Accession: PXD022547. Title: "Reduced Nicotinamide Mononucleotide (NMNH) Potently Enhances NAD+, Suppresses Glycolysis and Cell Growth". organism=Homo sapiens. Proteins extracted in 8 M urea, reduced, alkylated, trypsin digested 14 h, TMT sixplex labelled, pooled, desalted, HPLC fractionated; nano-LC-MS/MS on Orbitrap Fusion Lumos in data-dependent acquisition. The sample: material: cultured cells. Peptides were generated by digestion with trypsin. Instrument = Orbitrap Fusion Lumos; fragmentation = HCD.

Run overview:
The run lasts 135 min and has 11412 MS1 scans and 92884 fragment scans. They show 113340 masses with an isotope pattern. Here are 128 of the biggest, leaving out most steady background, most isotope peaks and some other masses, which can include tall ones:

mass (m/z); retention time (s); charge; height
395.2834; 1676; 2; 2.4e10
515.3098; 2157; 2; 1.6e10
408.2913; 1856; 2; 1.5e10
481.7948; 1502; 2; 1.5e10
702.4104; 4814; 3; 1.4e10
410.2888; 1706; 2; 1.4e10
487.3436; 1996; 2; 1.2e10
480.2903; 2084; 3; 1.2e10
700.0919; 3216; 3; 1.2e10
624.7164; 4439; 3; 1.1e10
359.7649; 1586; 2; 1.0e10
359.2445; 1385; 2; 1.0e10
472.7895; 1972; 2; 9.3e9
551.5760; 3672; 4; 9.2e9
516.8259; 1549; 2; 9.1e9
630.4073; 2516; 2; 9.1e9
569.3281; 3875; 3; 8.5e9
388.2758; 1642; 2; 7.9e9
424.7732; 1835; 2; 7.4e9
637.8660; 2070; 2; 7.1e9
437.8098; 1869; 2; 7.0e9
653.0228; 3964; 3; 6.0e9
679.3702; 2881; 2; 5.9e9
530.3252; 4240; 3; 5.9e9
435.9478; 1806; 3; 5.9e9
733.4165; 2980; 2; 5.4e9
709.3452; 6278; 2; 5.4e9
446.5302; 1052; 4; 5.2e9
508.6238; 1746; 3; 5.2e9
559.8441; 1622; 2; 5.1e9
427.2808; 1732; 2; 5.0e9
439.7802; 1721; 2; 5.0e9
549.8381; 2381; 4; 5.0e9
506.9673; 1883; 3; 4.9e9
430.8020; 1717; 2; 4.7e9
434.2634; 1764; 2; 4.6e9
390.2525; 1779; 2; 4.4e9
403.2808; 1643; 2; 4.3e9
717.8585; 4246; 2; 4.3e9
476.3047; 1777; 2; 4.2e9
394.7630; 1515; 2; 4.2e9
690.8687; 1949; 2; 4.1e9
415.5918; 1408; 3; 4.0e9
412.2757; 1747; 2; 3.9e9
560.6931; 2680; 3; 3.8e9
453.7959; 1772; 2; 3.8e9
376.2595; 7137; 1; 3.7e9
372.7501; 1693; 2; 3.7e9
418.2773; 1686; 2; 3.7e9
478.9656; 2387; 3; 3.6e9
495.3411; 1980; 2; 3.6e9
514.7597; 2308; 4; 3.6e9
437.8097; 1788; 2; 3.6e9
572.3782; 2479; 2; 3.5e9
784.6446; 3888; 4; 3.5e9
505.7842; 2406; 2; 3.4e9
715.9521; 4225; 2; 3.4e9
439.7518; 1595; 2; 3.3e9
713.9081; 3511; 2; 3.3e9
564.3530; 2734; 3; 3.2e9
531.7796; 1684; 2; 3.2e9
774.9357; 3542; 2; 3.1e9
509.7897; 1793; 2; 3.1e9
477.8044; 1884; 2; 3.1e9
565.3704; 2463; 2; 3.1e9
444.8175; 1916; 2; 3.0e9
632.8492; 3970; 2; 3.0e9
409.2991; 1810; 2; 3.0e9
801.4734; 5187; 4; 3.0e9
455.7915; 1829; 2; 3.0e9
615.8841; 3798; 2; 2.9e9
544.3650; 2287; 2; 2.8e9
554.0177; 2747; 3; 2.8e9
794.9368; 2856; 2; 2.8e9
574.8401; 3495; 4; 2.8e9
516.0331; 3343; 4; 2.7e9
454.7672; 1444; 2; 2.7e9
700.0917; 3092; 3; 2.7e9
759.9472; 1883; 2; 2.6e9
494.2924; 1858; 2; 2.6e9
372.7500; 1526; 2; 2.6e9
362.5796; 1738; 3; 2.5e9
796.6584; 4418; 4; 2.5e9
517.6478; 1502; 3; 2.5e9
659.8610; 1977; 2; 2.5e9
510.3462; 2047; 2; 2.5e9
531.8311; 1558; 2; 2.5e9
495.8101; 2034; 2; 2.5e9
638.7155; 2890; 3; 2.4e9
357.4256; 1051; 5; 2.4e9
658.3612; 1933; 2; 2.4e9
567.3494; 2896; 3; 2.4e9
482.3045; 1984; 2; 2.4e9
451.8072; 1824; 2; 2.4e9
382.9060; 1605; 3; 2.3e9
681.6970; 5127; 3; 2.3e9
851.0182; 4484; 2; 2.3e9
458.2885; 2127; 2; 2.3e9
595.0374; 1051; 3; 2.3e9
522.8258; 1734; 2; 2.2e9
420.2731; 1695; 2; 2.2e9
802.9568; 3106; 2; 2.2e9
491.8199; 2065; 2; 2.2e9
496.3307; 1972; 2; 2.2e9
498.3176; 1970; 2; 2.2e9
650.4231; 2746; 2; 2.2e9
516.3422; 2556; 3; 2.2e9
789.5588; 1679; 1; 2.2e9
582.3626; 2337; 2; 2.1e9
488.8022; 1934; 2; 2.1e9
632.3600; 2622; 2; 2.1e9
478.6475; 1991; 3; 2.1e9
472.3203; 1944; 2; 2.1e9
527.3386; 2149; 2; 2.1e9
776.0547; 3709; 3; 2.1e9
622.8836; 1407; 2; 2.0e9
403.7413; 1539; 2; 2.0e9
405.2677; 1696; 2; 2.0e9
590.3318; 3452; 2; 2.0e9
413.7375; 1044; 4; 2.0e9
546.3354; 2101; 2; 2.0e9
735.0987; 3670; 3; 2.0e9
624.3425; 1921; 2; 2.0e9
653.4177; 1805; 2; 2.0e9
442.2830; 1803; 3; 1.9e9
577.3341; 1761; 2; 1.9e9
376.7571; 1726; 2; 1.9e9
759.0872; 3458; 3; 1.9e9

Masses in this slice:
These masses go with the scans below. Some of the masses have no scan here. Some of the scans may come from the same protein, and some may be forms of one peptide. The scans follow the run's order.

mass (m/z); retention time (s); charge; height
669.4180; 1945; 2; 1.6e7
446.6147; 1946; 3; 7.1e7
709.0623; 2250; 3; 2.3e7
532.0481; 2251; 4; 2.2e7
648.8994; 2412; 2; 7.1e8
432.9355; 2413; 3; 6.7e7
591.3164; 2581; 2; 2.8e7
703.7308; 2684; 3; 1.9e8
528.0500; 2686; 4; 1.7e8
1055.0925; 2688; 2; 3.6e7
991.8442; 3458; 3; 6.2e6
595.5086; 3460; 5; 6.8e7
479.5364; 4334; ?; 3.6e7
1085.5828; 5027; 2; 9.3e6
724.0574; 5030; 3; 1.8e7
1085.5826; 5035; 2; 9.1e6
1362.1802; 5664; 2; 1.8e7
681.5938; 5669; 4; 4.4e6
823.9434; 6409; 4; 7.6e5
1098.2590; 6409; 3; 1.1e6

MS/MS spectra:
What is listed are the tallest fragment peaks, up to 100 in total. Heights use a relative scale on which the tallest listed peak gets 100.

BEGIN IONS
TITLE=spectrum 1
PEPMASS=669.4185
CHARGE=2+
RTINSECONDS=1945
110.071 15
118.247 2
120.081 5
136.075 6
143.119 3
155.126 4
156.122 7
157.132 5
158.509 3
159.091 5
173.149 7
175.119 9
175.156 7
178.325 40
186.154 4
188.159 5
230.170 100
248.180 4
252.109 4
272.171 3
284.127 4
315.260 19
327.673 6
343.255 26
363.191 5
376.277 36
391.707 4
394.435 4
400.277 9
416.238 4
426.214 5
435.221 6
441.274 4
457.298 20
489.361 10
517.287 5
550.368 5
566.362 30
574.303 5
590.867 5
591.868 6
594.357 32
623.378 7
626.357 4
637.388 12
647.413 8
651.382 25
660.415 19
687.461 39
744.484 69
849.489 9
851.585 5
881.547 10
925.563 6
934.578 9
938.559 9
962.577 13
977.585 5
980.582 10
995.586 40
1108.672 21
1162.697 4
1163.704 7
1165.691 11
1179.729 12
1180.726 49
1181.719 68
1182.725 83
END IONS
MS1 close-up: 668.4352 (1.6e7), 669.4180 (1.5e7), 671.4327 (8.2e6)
Assignment: (tmt)-IGGHGPTLK(tmt) (firm, 99%)
Assigned peaks: 110.071 (imm H), 230.170 (intact tag), 252.109 (internal GGH), 315.260 (a1+), 343.255 (b1+), 376.277 (y1+), 400.277 (b2+), 416.238 (b7-H2O++), 441.274 (y6++), 457.298 (b3+), 489.361 (y2+), 566.362 (a4+), 594.357 (b4+), 651.382 (b5+), 660.415 (precursor-H2O++), 687.461 (y4+), 744.484 (y5+), 881.547 (y6+), 938.559 (y7+), 995.586 (y8+)

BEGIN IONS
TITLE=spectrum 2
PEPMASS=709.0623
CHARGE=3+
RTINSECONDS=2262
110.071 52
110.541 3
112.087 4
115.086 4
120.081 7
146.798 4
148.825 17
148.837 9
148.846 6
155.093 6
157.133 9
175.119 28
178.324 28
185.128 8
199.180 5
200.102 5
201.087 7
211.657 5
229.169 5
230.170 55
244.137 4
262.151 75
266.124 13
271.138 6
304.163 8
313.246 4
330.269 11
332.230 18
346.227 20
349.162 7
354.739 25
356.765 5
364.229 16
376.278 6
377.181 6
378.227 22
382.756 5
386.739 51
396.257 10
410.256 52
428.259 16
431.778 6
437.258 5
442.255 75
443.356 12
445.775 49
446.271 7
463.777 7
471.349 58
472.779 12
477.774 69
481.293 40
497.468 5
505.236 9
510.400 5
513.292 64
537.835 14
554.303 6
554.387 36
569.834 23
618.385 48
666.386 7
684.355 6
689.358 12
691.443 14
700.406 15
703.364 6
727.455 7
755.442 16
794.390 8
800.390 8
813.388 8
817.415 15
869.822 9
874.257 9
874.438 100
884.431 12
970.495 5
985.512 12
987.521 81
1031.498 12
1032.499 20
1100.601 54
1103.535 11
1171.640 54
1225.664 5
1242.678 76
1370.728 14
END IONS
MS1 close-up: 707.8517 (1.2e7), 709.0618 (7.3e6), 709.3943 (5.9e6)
Assignment: (tmt)-KLM(ox)HQAALLGQALQDSR (good, 90%); alternatively K(tmt)LM(ox)HQAALLGQALQDSR (speculative, 5%)
The fragments leave the site open.
Assigned peaks for the first candidate: 110.071 (imm H), 112.087 (imm R-NH3), 157.133 (internal AL-CO), 175.119 (y1+), 185.128 (internal AL), 200.102 (internal QA), 230.170 (intact tag), 244.137 (y2-H2O+), 262.151 (y2+), 266.124 (internal HQ), 271.138 (internal QAA), 330.269 (a1+), 377.181 (y3+), 378.227 (b4++), 442.255 (b5++), 443.356 (a2+), 471.349 (b2+), 477.774 (b6++), 505.236 (y4+), 513.292 (b7++), 554.387 (b3-CH4SO+), 569.834 (b8++), 618.385 (b3+), 689.358 (y6+), 691.443 (b4-CH4SO+), 755.442 (b4+), 800.390 (y7-NH3+), 817.415 (y7+), 874.438 (y8+), 970.495 (y9-NH3+), 987.521 (y9+), 1100.601 (y10+), 1171.640 (y11+), 1225.664 (y12-NH3+), 1242.678 (y12+), 1370.728 (y13+)

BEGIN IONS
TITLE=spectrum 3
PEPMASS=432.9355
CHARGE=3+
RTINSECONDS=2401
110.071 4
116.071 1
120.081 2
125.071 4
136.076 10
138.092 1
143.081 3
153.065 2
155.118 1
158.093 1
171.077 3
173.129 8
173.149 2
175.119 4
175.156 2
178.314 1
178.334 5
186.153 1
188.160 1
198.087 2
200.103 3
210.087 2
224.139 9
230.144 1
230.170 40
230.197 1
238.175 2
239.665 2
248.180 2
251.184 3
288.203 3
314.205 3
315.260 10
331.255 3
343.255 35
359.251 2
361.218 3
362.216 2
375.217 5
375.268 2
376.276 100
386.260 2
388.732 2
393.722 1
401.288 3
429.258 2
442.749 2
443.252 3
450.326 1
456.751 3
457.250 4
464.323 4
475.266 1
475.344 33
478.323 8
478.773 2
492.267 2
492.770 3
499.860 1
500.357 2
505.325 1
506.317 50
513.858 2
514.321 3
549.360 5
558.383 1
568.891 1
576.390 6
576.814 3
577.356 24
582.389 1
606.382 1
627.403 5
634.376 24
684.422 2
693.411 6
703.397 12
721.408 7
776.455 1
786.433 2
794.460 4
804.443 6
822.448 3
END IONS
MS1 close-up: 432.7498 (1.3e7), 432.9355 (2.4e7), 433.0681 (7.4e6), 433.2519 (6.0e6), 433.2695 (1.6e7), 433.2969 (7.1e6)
Assignment: (tmt)-LYAGSTVK(tmt) (firm, 99%)
Assigned peaks: 136.076 (imm Y), 230.170 (intact tag), 238.175 (y2++), 315.260 (a1+), 343.255 (b1+), 359.251 (y1-NH3+), 376.276 (y1+), 475.344 (y2+), 478.323 (a2+), 506.317 (b2+), 549.360 (a3+), 558.383 (y3-H2O+), 576.390 (y3+), 577.356 (b3+), 606.382 (a4+), 634.376 (b4+), 693.411 (a5+), 703.397 (b5-H2O+), 721.408 (b5+), 794.460 (a6+), 804.443 (b6-H2O+), 822.448 (b6+)

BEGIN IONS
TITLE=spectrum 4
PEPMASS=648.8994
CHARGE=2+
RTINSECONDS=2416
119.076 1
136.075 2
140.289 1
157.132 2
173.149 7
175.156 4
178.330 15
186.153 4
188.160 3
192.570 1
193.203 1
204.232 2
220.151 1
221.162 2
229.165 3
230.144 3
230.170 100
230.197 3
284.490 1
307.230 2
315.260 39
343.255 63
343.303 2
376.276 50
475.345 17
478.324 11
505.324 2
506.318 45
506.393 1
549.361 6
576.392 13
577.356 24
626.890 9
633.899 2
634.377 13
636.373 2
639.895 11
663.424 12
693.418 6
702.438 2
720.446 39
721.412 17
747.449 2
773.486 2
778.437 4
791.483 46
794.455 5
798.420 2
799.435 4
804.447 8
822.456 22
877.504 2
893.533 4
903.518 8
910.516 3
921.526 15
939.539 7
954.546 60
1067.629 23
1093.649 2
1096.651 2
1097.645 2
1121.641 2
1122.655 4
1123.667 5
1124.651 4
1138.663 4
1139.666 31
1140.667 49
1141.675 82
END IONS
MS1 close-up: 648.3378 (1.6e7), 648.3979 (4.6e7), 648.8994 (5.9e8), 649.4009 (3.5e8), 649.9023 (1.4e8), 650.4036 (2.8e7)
The same neutral mass as scan 3, in a different charge state and at about the same time. Recurring here: that scan's b2+, b3+, b4+, b5+, b6+, y1+, y2+ and y3+.
Assignment: (tmt)-LYAGSTVK(tmt) (firm, 99%)
Assigned peaks: 136.075 (imm Y), 230.170 (intact tag), 315.260 (a1+), 343.255 (b1+), 376.276 (y1+), 475.345 (y2+), 478.324 (a2+), 506.318 (b2+), 549.361 (a3+), 576.392 (y3+), 577.356 (b3+), 634.377 (b4+), 639.895 (precursor-H2O++), 663.424 (y4+), 693.418 (a5+), 702.438 (y5-H2O+), 720.446 (y5+), 721.412 (b5+), 791.483 (y6+), 804.447 (b6-H2O+), 822.456 (b6+), 893.533 (a7+), 903.518 (b7-H2O+), 921.526 (b7+), 954.546 (y7+)

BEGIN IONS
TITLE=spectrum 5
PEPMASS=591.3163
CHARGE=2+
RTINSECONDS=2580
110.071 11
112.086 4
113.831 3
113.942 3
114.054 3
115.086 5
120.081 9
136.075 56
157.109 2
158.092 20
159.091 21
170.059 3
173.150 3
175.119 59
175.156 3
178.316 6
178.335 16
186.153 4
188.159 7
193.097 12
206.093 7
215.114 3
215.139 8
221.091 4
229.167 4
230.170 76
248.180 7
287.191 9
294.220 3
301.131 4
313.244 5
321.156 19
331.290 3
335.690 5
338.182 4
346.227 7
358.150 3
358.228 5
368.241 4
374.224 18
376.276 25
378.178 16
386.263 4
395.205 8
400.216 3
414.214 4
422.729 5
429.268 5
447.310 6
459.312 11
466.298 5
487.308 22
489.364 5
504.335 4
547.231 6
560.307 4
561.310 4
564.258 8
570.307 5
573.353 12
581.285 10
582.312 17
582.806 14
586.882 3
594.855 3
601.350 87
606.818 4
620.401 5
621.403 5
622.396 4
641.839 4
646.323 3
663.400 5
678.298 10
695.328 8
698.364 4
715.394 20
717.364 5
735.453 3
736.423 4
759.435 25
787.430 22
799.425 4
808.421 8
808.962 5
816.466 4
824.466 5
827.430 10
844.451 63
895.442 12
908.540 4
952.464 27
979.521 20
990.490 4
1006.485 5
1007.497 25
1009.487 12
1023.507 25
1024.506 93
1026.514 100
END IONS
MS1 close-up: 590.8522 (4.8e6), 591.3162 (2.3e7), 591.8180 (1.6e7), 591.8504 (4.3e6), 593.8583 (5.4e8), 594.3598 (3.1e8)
Assignment: (tmt)-GSLNWGYR (firm, 99%)
Assigned peaks: 112.086 (imm R-NH3), 136.075 (imm Y), 157.109 (y1-H2O+), 158.092 (y1-NH3+), 159.091 (imm W), 175.119 (y1+), 193.097 (internal GY-CO), 221.091 (internal GY), 230.170 (intact tag), 287.191 (b1+), 301.131 (internal NW), 321.156 (y2-NH3+), 338.182 (y2+), 346.227 (a2+), 358.150 (internal NWG), 374.224 (b2+), 378.178 (y3-NH3+), 395.205 (y3+), 414.214 (internal LNW), 459.312 (a3+), 487.308 (b3+), 564.258 (y4-NH3+), 573.353 (a4+), 581.285 (y4+), 582.312 (precursor-H2O++), 582.806 (precursor-NH3++), 601.350 (b4+), 678.298 (y5-NH3+), 695.328 (y5+), 759.435 (a5+), 787.430 (b5+), 827.430 (b6-NH3+), 844.451 (b6+), 895.442 (y7+), 990.490 (b7-NH3+)

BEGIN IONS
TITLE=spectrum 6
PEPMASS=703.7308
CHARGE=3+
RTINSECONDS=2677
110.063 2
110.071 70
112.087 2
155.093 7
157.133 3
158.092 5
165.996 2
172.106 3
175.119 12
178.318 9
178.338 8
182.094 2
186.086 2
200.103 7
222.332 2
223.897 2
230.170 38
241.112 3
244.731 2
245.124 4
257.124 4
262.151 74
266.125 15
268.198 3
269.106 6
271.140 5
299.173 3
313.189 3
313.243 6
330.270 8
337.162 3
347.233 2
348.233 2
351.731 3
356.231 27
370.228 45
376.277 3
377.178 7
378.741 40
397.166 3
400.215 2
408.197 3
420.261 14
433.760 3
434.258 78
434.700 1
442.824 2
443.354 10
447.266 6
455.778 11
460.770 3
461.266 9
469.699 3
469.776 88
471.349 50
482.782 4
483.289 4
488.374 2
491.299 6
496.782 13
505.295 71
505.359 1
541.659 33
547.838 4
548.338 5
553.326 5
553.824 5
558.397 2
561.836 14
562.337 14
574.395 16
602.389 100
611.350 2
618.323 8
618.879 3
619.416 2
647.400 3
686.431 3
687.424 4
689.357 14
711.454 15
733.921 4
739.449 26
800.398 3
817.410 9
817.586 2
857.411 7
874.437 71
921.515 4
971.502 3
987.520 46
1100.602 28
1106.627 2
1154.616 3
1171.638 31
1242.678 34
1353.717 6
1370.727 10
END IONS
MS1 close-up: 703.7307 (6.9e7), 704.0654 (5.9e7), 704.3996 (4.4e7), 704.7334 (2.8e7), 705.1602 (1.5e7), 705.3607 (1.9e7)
Compared with scan 2, the neutral mass is about 15.99 Da lighter. Shared peaks include scan 2's y6+, y7+, y8+, y9+, y10+, y11+, y12+ and y13+. Moved by the same mass, divided by the ion's charge: that scan's b3+ to 602.389, b4+ to 739.449, b4++ to 370.228, b5++ to 434.258, b6++ to 469.776.
Assignment: (tmt)-KLMHQAALLGQALQDSR (firm, 99%)
Assigned peaks: 110.071 (imm H), 112.087 (imm R-NH3), 158.092 (y1-NH3+), 172.106 (internal QA-CO), 175.119 (y1+), 186.086 (internal GQ), 200.103 (internal QA), 230.170 (intact tag), 241.112 (internal MH-CO), 245.124 (y2-NH3+), 257.124 (internal GQA), 262.151 (y2+), 266.125 (internal HQ), 269.106 (internal MH), 271.140 (internal QAA), 299.173 (internal LGQ), 313.189 (internal QAL), 330.270 (a1+), 337.162 (internal HQA), 370.228 (b4++), 377.178 (y3+), 397.166 (internal MHQ), 408.197 (internal HQAA), 434.258 (b5++), 443.354 (a2+), 460.770 (b6-H2O++), 461.266 (b6-NH3++), 469.776 (b6++), 471.349 (b2+), 496.782 (b7-NH3++), 505.295 (b7++), 553.326 (b8-NH3++), 553.824 (b8-NH3++ iso1), 561.836 (b8++), 562.337 (b8++ iso1), 574.395 (a3+), 602.389 (b3+), 618.323 (y5+), 689.357 (y6+), 711.454 (a4+), 739.449 (b4+), 817.410 (y7+), 857.411 (y8-NH3+), 874.437 (y8+), 921.515 (b6-NH3+), 987.520 (y9+), 1100.602 (y10+), 1154.616 (y11-NH3+), 1171.638 (y11+), 1242.678 (y12+), 1353.717 (y13-NH3+), 1370.727 (y13+)

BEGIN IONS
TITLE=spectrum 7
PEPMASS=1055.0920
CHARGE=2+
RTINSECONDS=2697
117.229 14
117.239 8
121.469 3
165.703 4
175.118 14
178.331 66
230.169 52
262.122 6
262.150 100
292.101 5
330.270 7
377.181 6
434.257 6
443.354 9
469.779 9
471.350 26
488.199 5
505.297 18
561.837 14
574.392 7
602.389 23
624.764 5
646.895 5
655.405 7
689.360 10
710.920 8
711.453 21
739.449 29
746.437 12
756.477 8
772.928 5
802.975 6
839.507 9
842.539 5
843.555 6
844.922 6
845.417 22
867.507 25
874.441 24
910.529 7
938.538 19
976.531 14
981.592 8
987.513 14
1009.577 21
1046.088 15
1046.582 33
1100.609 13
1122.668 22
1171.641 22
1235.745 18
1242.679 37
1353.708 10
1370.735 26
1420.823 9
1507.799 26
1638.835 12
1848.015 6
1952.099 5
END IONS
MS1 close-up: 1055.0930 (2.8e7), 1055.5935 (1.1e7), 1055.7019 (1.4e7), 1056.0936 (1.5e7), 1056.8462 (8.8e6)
Same neutral mass as scan 6, in a different charge state and at about the same time. A modification may sit on another residue here, which would move the fragments between the two sites. Recurring here: that scan's y3+, y6+, y8+, y9+, y10+, y11+, y12+ and y13+.
Assignment: K(tmt)LMHQAALLGQALQDSR (firm, 99%)
Assigned peaks: 175.118 (y1+), 230.169 (intact tag), 262.150 (y2+), 330.270 (a1+), 377.181 (y3+), 443.354 (a2+), 471.350 (b2+), 561.837 (b8++), 574.392 (a3+), 602.389 (b3+), 646.895 (b10++), 689.360 (y6+), 710.920 (b11++), 711.453 (a4+), 739.449 (b4+), 746.437 (b12++), 802.975 (b13++), 839.507 (a5+), 867.507 (b5+), 874.441 (y8+), 938.538 (b6+), 981.592 (a7+), 987.513 (y9+), 1009.577 (b7+), 1046.088 (precursor-H2O++), 1046.582 (precursor-NH3++), 1100.609 (y10+), 1122.668 (b8+), 1171.641 (y11+), 1235.745 (b9+), 1242.679 (y12+), 1353.708 (y13-NH3+), 1370.735 (y13+), 1420.823 (b11+), 1507.799 (y14+), 1638.835 (y15+), 1848.015 (b15+)

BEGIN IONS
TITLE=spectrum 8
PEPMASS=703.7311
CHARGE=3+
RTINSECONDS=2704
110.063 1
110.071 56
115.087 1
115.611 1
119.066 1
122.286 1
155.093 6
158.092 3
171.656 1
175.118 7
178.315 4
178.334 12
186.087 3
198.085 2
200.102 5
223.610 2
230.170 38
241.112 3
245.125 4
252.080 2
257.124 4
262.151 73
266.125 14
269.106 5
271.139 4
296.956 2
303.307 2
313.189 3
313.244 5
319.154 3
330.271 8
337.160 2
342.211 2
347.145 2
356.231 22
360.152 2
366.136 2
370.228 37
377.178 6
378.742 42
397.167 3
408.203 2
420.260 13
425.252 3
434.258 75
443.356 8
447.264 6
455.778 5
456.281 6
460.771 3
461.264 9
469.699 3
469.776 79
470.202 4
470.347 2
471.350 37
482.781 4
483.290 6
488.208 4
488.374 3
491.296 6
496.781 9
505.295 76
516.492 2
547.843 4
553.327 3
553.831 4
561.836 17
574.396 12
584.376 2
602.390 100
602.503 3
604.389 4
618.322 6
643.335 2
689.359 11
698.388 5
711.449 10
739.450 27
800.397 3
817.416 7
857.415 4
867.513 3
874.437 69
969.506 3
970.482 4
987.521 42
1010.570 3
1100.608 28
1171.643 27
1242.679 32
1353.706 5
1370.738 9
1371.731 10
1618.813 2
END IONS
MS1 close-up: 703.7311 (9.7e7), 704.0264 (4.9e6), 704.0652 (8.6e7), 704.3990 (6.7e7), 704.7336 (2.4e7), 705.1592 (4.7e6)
Same precursor as scan 6 and at about the same time. Shared peaks include scan 6's y6+, y7+, y8+, y9+, y10+, y11+, y12+ and y13+.
Assignment: (tmt)-KLMHQAALLGQALQDSR (firm, 98%)
Assigned peaks: 110.071 (imm H), 158.092 (y1-NH3+), 175.118 (y1+), 186.087 (internal GQ), 200.102 (internal QA), 230.170 (intact tag), 241.112 (internal MH-CO), 245.125 (y2-NH3+), 257.124 (internal GQA), 262.151 (y2+), 266.125 (internal HQ), 269.106 (internal MH), 271.139 (internal QAA), 313.189 (internal QAL), 330.271 (a1+), 337.160 (internal HQA), 360.152 (y3-NH3+), 370.228 (b4++), 377.178 (y3+), 397.167 (internal MHQ), 425.252 (b5-H2O++), 434.258 (b5++), 443.356 (a2+), 460.771 (b6-H2O++), 461.264 (b6-NH3++), 469.776 (b6++), 471.350 (b2+), 488.208 (y4-NH3+), 496.781 (b7-NH3++), 505.295 (b7++), 553.327 (b8-NH3++), 553.831 (b8-NH3++ iso1), 561.836 (b8++), 574.396 (a3+), 584.376 (b3-H2O+), 602.390 (b3+), 618.322 (y5+), 689.359 (y6+), 739.450 (b4+), 800.397 (y7-NH3+), 817.416 (y7+), 857.415 (y8-NH3+), 867.513 (b5+), 874.437 (y8+), 969.506 (y9-H2O+), 987.521 (y9+), 1100.608 (y10+), 1171.643 (y11+), 1242.679 (y12+), 1353.706 (y13-NH3+), 1370.738 (y13+), 1371.731 (y13+ iso1)

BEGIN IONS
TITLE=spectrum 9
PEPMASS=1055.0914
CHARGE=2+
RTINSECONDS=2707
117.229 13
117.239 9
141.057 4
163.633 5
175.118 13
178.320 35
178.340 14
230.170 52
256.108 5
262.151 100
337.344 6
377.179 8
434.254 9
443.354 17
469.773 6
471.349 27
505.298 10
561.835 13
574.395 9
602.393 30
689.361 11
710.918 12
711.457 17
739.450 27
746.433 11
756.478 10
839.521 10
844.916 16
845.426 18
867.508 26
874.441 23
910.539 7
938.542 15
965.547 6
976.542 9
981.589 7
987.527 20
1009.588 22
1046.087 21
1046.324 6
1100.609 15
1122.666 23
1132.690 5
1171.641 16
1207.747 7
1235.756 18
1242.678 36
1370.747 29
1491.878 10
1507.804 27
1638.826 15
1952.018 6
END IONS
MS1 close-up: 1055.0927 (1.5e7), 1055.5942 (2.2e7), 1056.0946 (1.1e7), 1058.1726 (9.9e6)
The same precursor as scan 7 and at about the same time. Recurring here: scan 7's y8+, y9+, y10+, y11+, y12+, y13+, y14+ and y15+.
Assignment: K(tmt)LMHQAALLGQALQDSR (firm, 99%)
Assigned peaks: 175.118 (y1+), 230.170 (intact tag), 262.151 (y2+), 377.179 (y3+), 443.354 (a2+), 471.349 (b2+), 561.835 (b8++), 574.395 (a3+), 602.393 (b3+), 689.361 (y6+), 710.918 (b11++), 711.457 (a4+), 739.450 (b4+), 746.433 (b12++), 867.508 (b5+), 874.441 (y8+), 938.542 (b6+), 981.589 (a7+), 987.527 (y9+), 1009.588 (b7+), 1046.087 (precursor-H2O++), 1100.609 (y10+), 1122.666 (b8+), 1171.641 (y11+), 1235.756 (b9+), 1242.678 (y12+), 1370.747 (y13+), 1491.878 (b12+), 1507.804 (y14+), 1638.826 (y15+)

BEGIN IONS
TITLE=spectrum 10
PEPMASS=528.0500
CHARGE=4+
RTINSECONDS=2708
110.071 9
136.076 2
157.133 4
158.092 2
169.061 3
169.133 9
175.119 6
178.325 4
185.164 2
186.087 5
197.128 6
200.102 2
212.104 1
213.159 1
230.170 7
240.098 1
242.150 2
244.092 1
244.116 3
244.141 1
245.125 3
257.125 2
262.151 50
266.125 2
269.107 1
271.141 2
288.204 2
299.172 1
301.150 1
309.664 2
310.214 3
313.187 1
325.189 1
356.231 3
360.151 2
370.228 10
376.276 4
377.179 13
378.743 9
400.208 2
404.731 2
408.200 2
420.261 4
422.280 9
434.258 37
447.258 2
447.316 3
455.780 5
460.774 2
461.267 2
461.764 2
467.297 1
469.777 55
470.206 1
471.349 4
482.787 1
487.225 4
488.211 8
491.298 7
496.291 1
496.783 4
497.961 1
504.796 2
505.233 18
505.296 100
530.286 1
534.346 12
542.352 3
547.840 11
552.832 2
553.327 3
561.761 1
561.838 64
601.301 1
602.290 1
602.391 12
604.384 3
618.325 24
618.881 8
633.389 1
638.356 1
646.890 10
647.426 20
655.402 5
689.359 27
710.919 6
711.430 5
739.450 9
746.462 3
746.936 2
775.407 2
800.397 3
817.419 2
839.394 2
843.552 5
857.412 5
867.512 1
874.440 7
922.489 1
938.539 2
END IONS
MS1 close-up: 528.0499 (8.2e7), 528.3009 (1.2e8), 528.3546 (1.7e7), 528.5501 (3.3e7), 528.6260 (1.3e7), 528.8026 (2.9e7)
The same neutral mass as scan 6, at another charge. Recurring here: that scan's b8++, y1+, y2+, y3+, y5+, y6+, y7+ and y8+.
Assignment: (tmt)-KLMHQAALLGQALQDSR (fair, 65%); alternatively K(tmt)LMHQAALLGQALQDSR (speculative, 35%)
The fragments leave the site open.
Assigned peaks for the first candidate: 110.071 (imm H), 158.092 (y1-NH3+), 175.119 (y1+), 186.087 (internal GQ), 200.102 (internal QA), 230.170 (intact tag), 242.150 (internal LQ), 244.092 (internal QD), 244.116 (y4-H2O++), 244.141 (y2-H2O+), 245.125 (y2-NH3+), 257.125 (internal GQA), 262.151 (y2+), 266.125 (internal HQ), 269.107 (internal MH), 271.141 (internal QAA), 299.172 (internal LGQ), 301.150 (y5-NH3++), 309.664 (y5++), 313.187 (internal QAL), 360.151 (y3-NH3+), 370.228 (b4++), 377.179 (y3+), 400.208 (y7-H2O++), 408.200 (internal HQAA), 434.258 (b5++), 460.774 (b6-H2O++), 461.267 (b6-NH3++), 461.764 (b6-NH3++ iso1), 469.777 (b6++), 471.349 (b2+), 487.225 (y4-H2O+), 488.211 (y4-NH3+), 496.291 (b7-H2O++), 496.783 (b7-NH3++), 497.961 (b12+++), 505.233 (y4+), 505.296 (b7++), 552.832 (b8-H2O++), 553.327 (b8-NH3++), 561.838 (b8++), 602.391 (b3+), 618.325 (y5+), 646.890 (b10++), 689.359 (y6+), 710.919 (b11++), 739.450 (b4+), 800.397 (y7-NH3+), 817.419 (y7+), 857.412 (y8-NH3+), 867.512 (b5+), 874.440 (y8+), 938.539 (b6+)

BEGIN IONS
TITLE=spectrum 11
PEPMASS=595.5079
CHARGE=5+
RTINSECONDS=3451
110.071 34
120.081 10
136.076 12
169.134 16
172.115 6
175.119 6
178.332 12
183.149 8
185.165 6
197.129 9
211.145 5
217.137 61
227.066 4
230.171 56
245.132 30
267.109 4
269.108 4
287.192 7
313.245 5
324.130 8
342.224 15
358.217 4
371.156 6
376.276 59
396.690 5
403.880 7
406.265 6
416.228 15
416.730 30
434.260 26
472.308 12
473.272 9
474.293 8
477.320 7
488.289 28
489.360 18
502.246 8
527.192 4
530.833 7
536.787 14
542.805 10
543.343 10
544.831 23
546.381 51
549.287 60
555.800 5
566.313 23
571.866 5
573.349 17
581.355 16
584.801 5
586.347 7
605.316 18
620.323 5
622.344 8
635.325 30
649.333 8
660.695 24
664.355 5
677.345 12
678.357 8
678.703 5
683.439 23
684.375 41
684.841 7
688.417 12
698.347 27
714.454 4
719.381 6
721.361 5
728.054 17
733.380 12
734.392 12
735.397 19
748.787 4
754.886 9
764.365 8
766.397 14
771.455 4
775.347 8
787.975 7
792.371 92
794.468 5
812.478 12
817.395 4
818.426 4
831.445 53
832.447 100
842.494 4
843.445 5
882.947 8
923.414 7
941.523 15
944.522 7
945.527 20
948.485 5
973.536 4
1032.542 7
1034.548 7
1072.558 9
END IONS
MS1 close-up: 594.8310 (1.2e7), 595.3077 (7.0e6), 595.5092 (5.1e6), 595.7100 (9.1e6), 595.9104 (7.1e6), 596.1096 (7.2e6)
Assignment: (tmt)-GFDQDMANK(tmt)IGEHMEEHGIK(tmt) (firm, 99%)
Assigned peaks: 110.071 (imm H), 120.081 (imm F), 230.171 (intact tag), 267.109 (internal EH), 269.108 (internal HM), 287.192 (b1+), 324.130 (internal GEH), 342.224 (y4++), 376.276 (y1+), 403.880 (y8+++), 406.265 (a2+), 434.260 (b2+), 472.308 (internal NK(tmt)), 489.360 (y2+), 527.192 (internal EHME), 536.787 (y7++), 543.343 (internal ANK(tmt)), 546.381 (y3+), 549.287 (b3+), 605.316 (y8++), 660.695 (y13+++), 677.345 (b4+), 683.439 (y4+), 684.375 (y14+++), 698.347 (y10++), 728.054 (y15+++), 733.380 (b9++), 754.886 (y11++), 764.365 (b16+++), 766.397 (y16+++), 775.347 (b5-NH3+), 792.371 (b5+), 794.468 (y5-H2O+), 812.478 (y5+), 818.426 (b11++), 882.947 (b12++), 923.414 (b6+), 941.523 (y6+), 1072.558 (y7+)

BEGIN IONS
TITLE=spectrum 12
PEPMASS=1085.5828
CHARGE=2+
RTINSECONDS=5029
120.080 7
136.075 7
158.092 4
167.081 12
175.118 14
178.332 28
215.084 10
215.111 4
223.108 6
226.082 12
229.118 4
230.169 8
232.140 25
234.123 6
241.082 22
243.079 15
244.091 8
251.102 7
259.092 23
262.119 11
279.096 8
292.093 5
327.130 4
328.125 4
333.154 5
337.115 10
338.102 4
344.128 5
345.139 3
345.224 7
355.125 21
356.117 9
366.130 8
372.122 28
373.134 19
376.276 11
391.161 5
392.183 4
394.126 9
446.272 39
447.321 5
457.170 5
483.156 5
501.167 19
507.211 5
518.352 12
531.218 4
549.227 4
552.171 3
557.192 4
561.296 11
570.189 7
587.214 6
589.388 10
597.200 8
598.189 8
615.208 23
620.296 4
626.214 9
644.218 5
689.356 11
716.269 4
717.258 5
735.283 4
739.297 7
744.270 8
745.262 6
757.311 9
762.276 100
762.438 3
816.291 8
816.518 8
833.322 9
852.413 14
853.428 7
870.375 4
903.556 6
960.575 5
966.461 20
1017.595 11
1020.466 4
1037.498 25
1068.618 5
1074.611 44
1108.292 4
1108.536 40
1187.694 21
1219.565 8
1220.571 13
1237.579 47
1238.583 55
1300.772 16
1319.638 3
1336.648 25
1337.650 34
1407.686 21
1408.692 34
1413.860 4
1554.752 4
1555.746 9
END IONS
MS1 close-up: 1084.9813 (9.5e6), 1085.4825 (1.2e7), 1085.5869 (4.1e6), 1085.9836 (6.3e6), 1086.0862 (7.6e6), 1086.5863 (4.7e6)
Assignment: SYDYDLIIIGGGSGGLAAAK(tmt) (firm, 99%)
Assigned peaks: 136.075 (imm Y), 223.108 (a2+), 230.169 (intact tag), 251.102 (b2+), 366.130 (b3+), 376.276 (y1+), 447.321 (y2+), 518.352 (y3+), 589.388 (y4+), 626.214 (b5-H2O+), 644.218 (b5+), 739.297 (b6-H2O+), 757.311 (b6+), 816.518 (y7+), 870.375 (b7+), 903.556 (y8+), 960.575 (y9+), 1017.595 (y10+), 1074.611 (y11+), 1187.694 (y12+), 1300.772 (y13+), 1336.648 (b13-H2O+), 1337.650 (b13-H2O+ iso1), 1413.860 (y14+)

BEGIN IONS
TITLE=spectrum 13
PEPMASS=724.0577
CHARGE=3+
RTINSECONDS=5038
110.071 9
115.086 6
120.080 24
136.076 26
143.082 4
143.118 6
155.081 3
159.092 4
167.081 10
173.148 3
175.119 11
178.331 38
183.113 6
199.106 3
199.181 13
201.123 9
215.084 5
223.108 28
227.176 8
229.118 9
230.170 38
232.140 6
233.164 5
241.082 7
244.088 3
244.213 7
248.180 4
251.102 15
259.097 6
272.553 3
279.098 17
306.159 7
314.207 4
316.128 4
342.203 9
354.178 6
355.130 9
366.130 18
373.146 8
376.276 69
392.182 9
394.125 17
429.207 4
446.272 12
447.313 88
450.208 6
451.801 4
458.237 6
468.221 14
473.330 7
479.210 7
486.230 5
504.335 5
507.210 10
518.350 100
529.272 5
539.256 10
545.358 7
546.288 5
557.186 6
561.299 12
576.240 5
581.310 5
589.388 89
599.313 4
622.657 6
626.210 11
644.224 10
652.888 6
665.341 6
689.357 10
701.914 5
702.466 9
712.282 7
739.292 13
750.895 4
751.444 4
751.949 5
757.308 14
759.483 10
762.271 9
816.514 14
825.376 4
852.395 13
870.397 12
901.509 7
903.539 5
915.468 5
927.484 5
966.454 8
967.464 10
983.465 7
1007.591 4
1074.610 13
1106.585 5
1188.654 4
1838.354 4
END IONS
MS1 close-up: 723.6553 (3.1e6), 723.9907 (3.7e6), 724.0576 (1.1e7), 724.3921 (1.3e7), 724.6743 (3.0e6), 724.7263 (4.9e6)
Same neutral mass as scan 12, in a different charge state and at about the same time. Shared peaks include scan 12's b6+, y1+, y2+, y3+, y4+, y7+, y8+ and y11+.
Assignment: SYDYDLIIIGGGSGGLAAAK(tmt) (firm, 99%)
Assigned peaks: 115.086 (internal AA-CO), 136.076 (imm Y), 143.082 (internal AA), 199.181 (internal LI-CO), 201.123 (internal DL-CO), 223.108 (a2+), 227.176 (internal LI), 229.118 (internal DL), 230.170 (intact tag), 251.102 (b2+), 279.098 (internal YD), 342.203 (internal DLI), 366.130 (b3+), 376.276 (y1+), 392.182 (internal YDL), 394.125 (internal DYD), 447.313 (y2+), 507.210 (internal DYDL), 518.350 (y3+), 557.186 (internal YDYD), 589.388 (y4+), 626.210 (b5-H2O+), 644.224 (b5+), 702.466 (y5+), 739.292 (b6-H2O+), 757.308 (b6+), 816.514 (y7+), 903.539 (y8+), 983.465 (b8+), 1074.610 (y11+)

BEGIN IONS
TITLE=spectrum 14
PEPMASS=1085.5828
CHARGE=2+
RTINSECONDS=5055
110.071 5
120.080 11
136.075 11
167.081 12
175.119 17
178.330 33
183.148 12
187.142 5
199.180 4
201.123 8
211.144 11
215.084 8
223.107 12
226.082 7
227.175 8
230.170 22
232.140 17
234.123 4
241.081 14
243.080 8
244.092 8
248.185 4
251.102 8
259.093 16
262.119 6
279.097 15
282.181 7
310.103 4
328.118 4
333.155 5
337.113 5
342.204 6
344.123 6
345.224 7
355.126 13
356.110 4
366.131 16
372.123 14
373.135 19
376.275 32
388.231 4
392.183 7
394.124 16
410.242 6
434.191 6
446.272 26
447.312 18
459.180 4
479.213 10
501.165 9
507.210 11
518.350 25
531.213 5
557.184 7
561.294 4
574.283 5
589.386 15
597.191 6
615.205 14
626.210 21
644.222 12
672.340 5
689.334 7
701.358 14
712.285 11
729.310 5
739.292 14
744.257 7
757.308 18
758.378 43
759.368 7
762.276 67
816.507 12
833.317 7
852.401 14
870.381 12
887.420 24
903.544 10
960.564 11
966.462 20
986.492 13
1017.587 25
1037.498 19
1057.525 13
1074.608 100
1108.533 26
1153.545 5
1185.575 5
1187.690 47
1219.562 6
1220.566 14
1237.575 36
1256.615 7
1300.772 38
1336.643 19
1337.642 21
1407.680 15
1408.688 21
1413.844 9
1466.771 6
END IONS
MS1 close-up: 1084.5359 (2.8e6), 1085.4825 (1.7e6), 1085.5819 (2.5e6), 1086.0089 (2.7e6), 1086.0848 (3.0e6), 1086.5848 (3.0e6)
Same precursor as scan 12 and at about the same time. Recurring here: scan 12's y7+, y8+, y9+, y10+, y11+, y12+, y13+ and y14+.
Assignment: SYDYDLIIIGGGSGGLAAAK(tmt) (firm, 99%)
Assigned peaks: 136.075 (imm Y), 223.107 (a2+), 230.170 (intact tag), 251.102 (b2+), 342.204 (internal DLI), 366.131 (b3+), 376.275 (y1+), 392.183 (internal YDL), 394.124 (internal DYD), 447.312 (y2+), 507.210 (internal DYDL), 518.350 (y3+), 557.184 (internal YDYD), 589.386 (y4+), 626.210 (b5-H2O+), 644.222 (b5+), 729.310 (a6+), 739.292 (b6-H2O+), 757.308 (b6+), 816.507 (y7+), 870.381 (b7+), 903.544 (y8+), 960.564 (y9+), 1017.587 (y10+), 1074.608 (y11+), 1187.690 (y12+), 1300.772 (y13+), 1336.643 (b13-H2O+), 1337.642 (b13-H2O+ iso1), 1413.844 (y14+)

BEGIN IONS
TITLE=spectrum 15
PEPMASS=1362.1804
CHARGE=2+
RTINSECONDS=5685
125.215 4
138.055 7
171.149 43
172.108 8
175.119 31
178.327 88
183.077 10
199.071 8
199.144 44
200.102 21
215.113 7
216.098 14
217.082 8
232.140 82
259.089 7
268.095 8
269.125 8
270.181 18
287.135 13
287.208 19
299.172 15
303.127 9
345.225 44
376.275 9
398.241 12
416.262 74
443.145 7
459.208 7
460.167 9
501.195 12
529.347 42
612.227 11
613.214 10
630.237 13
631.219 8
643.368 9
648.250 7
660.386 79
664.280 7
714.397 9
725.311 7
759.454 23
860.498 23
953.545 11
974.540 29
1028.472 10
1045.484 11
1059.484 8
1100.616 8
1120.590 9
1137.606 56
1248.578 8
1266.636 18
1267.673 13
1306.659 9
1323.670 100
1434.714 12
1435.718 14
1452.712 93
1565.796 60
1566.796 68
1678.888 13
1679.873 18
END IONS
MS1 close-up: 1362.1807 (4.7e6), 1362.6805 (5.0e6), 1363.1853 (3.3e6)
Assignment: VVAQSTNSEEIIEGEYNTVMLAIGR (firm, 99%)
Assigned peaks: 171.149 (a2+), 172.108 (internal AQ-CO), 175.119 (y1+), 199.071 (internal SE-H2O), 199.144 (b2+), 200.102 (internal AQ), 215.113 (y2-NH3+), 216.098 (internal QS), 217.082 (internal SE), 232.140 (y2+), 269.125 (internal AQS-H2O), 270.181 (b3+), 287.135 (internal AQS), 299.172 (internal VAQ), 345.225 (y3+), 398.241 (b4+), 416.262 (y4+), 459.208 (internal SEEI), 460.167 (internal NSEE), 529.347 (y5+), 660.386 (y6+), 759.454 (y7+), 860.498 (y8+), 974.540 (y9+), 1045.484 (b10+), 1120.590 (y10-NH3+), 1137.606 (y10+), 1306.659 (y12-NH3+), 1323.670 (y12+), 1434.714 (y13-H2O+), 1435.718 (y13-H2O+ iso1), 1452.712 (y13+), 1565.796 (y14+), 1566.796 (y14+ iso1), 1678.888 (y15+)

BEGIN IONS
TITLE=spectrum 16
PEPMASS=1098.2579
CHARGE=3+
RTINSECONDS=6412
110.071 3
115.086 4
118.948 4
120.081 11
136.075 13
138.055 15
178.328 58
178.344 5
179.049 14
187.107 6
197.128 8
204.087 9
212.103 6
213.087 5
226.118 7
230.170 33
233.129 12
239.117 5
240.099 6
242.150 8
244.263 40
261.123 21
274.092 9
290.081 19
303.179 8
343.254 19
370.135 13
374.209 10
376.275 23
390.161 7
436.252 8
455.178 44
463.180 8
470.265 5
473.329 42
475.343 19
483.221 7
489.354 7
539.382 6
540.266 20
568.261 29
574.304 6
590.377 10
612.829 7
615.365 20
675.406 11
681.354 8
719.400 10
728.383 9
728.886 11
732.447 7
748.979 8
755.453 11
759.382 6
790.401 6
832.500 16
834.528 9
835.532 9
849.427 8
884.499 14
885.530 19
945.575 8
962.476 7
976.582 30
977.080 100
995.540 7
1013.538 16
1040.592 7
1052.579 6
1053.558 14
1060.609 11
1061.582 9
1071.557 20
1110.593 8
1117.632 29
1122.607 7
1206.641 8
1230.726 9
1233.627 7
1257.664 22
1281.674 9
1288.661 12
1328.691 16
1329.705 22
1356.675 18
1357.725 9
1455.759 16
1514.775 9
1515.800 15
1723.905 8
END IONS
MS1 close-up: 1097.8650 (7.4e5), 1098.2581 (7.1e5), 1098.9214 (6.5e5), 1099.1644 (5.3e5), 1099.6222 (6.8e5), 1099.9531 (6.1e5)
Assignment: (tmt)-IPVTDEEQTNVPYIYAIGDILEDK(tmt)V (firm, 99%)
Assigned peaks: 136.075 (imm Y), 230.170 (intact tag), 343.254 (b1+), 475.343 (y2+), 539.382 (b3+), 590.377 (y3+), 719.400 (y4+), 755.453 (b5+), 832.500 (y5+), 884.499 (b6+), 945.575 (y6+), 995.540 (b7-H2O+), 1013.538 (b7+), 1060.609 (y7+), 1117.632 (y8+), 1230.726 (y9+), 1328.691 (a10+), 1329.705 (a10+ iso1), 1356.675 (b10+), 1455.759 (b11+), 1723.905 (y13-NH3+)

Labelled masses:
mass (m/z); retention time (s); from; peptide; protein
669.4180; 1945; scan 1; (tmt)-IGGHGPTLK(tmt); TXNRD1
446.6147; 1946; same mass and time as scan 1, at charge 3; (tmt)-IGGHGPTLK(tmt); TXNRD1
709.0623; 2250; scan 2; (tmt)-KLM(ox)HQAALLGQALQDSR (site uncertain); TXNRD1
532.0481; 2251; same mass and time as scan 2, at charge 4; (tmt)-KLM(ox)HQAALLGQALQDSR (site uncertain); TXNRD1
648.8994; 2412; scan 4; (tmt)-LYAGSTVK(tmt); TXNRD1
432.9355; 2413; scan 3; (tmt)-LYAGSTVK(tmt); TXNRD1
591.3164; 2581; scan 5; (tmt)-GSLNWGYR; TXNRD1
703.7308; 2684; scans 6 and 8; (tmt)-KLMHQAALLGQALQDSR; TXNRD1
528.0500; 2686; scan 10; (tmt)-KLMHQAALLGQALQDSR (site uncertain); TXNRD1
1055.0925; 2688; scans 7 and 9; K(tmt)LMHQAALLGQALQDSR; TXNRD1
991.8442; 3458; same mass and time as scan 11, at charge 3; (tmt)-GFDQDMANK(tmt)IGEHMEEHGIK(tmt); TXNRD1
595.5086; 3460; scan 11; (tmt)-GFDQDMANK(tmt)IGEHMEEHGIK(tmt); TXNRD1
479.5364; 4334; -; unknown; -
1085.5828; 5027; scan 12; SYDYDLIIIGGGSGGLAAAK(tmt); TXNRD1
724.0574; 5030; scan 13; SYDYDLIIIGGGSGGLAAAK(tmt); TXNRD1
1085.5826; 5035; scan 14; SYDYDLIIIGGGSGGLAAAK(tmt); TXNRD1
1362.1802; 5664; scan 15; VVAQSTNSEEIIEGEYNTVMLAIGR; TXNRD1
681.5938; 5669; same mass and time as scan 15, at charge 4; VVAQSTNSEEIIEGEYNTVMLAIGR; TXNRD1
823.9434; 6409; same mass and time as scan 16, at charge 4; (tmt)-IPVTDEEQTNVPYIYAIGDILEDK(tmt)V; TXNRD1
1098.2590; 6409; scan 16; (tmt)-IPVTDEEQTNVPYIYAIGDILEDK(tmt)V; TXNRD1

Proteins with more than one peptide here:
- Scans 1, 2, 3, 4, 5, 6, 7, 8, 9, 10, 11, 12, 13, 14, 15 and 16: 8 peptides of Thioredoxin reductase 1, cytoplasmic (TXNRD1, Q16881). These scans cover residues 130-138, 160-179, 218-234, 260-267, 377-396, 419-443, 466-490 and 507-514 of its 649 residues.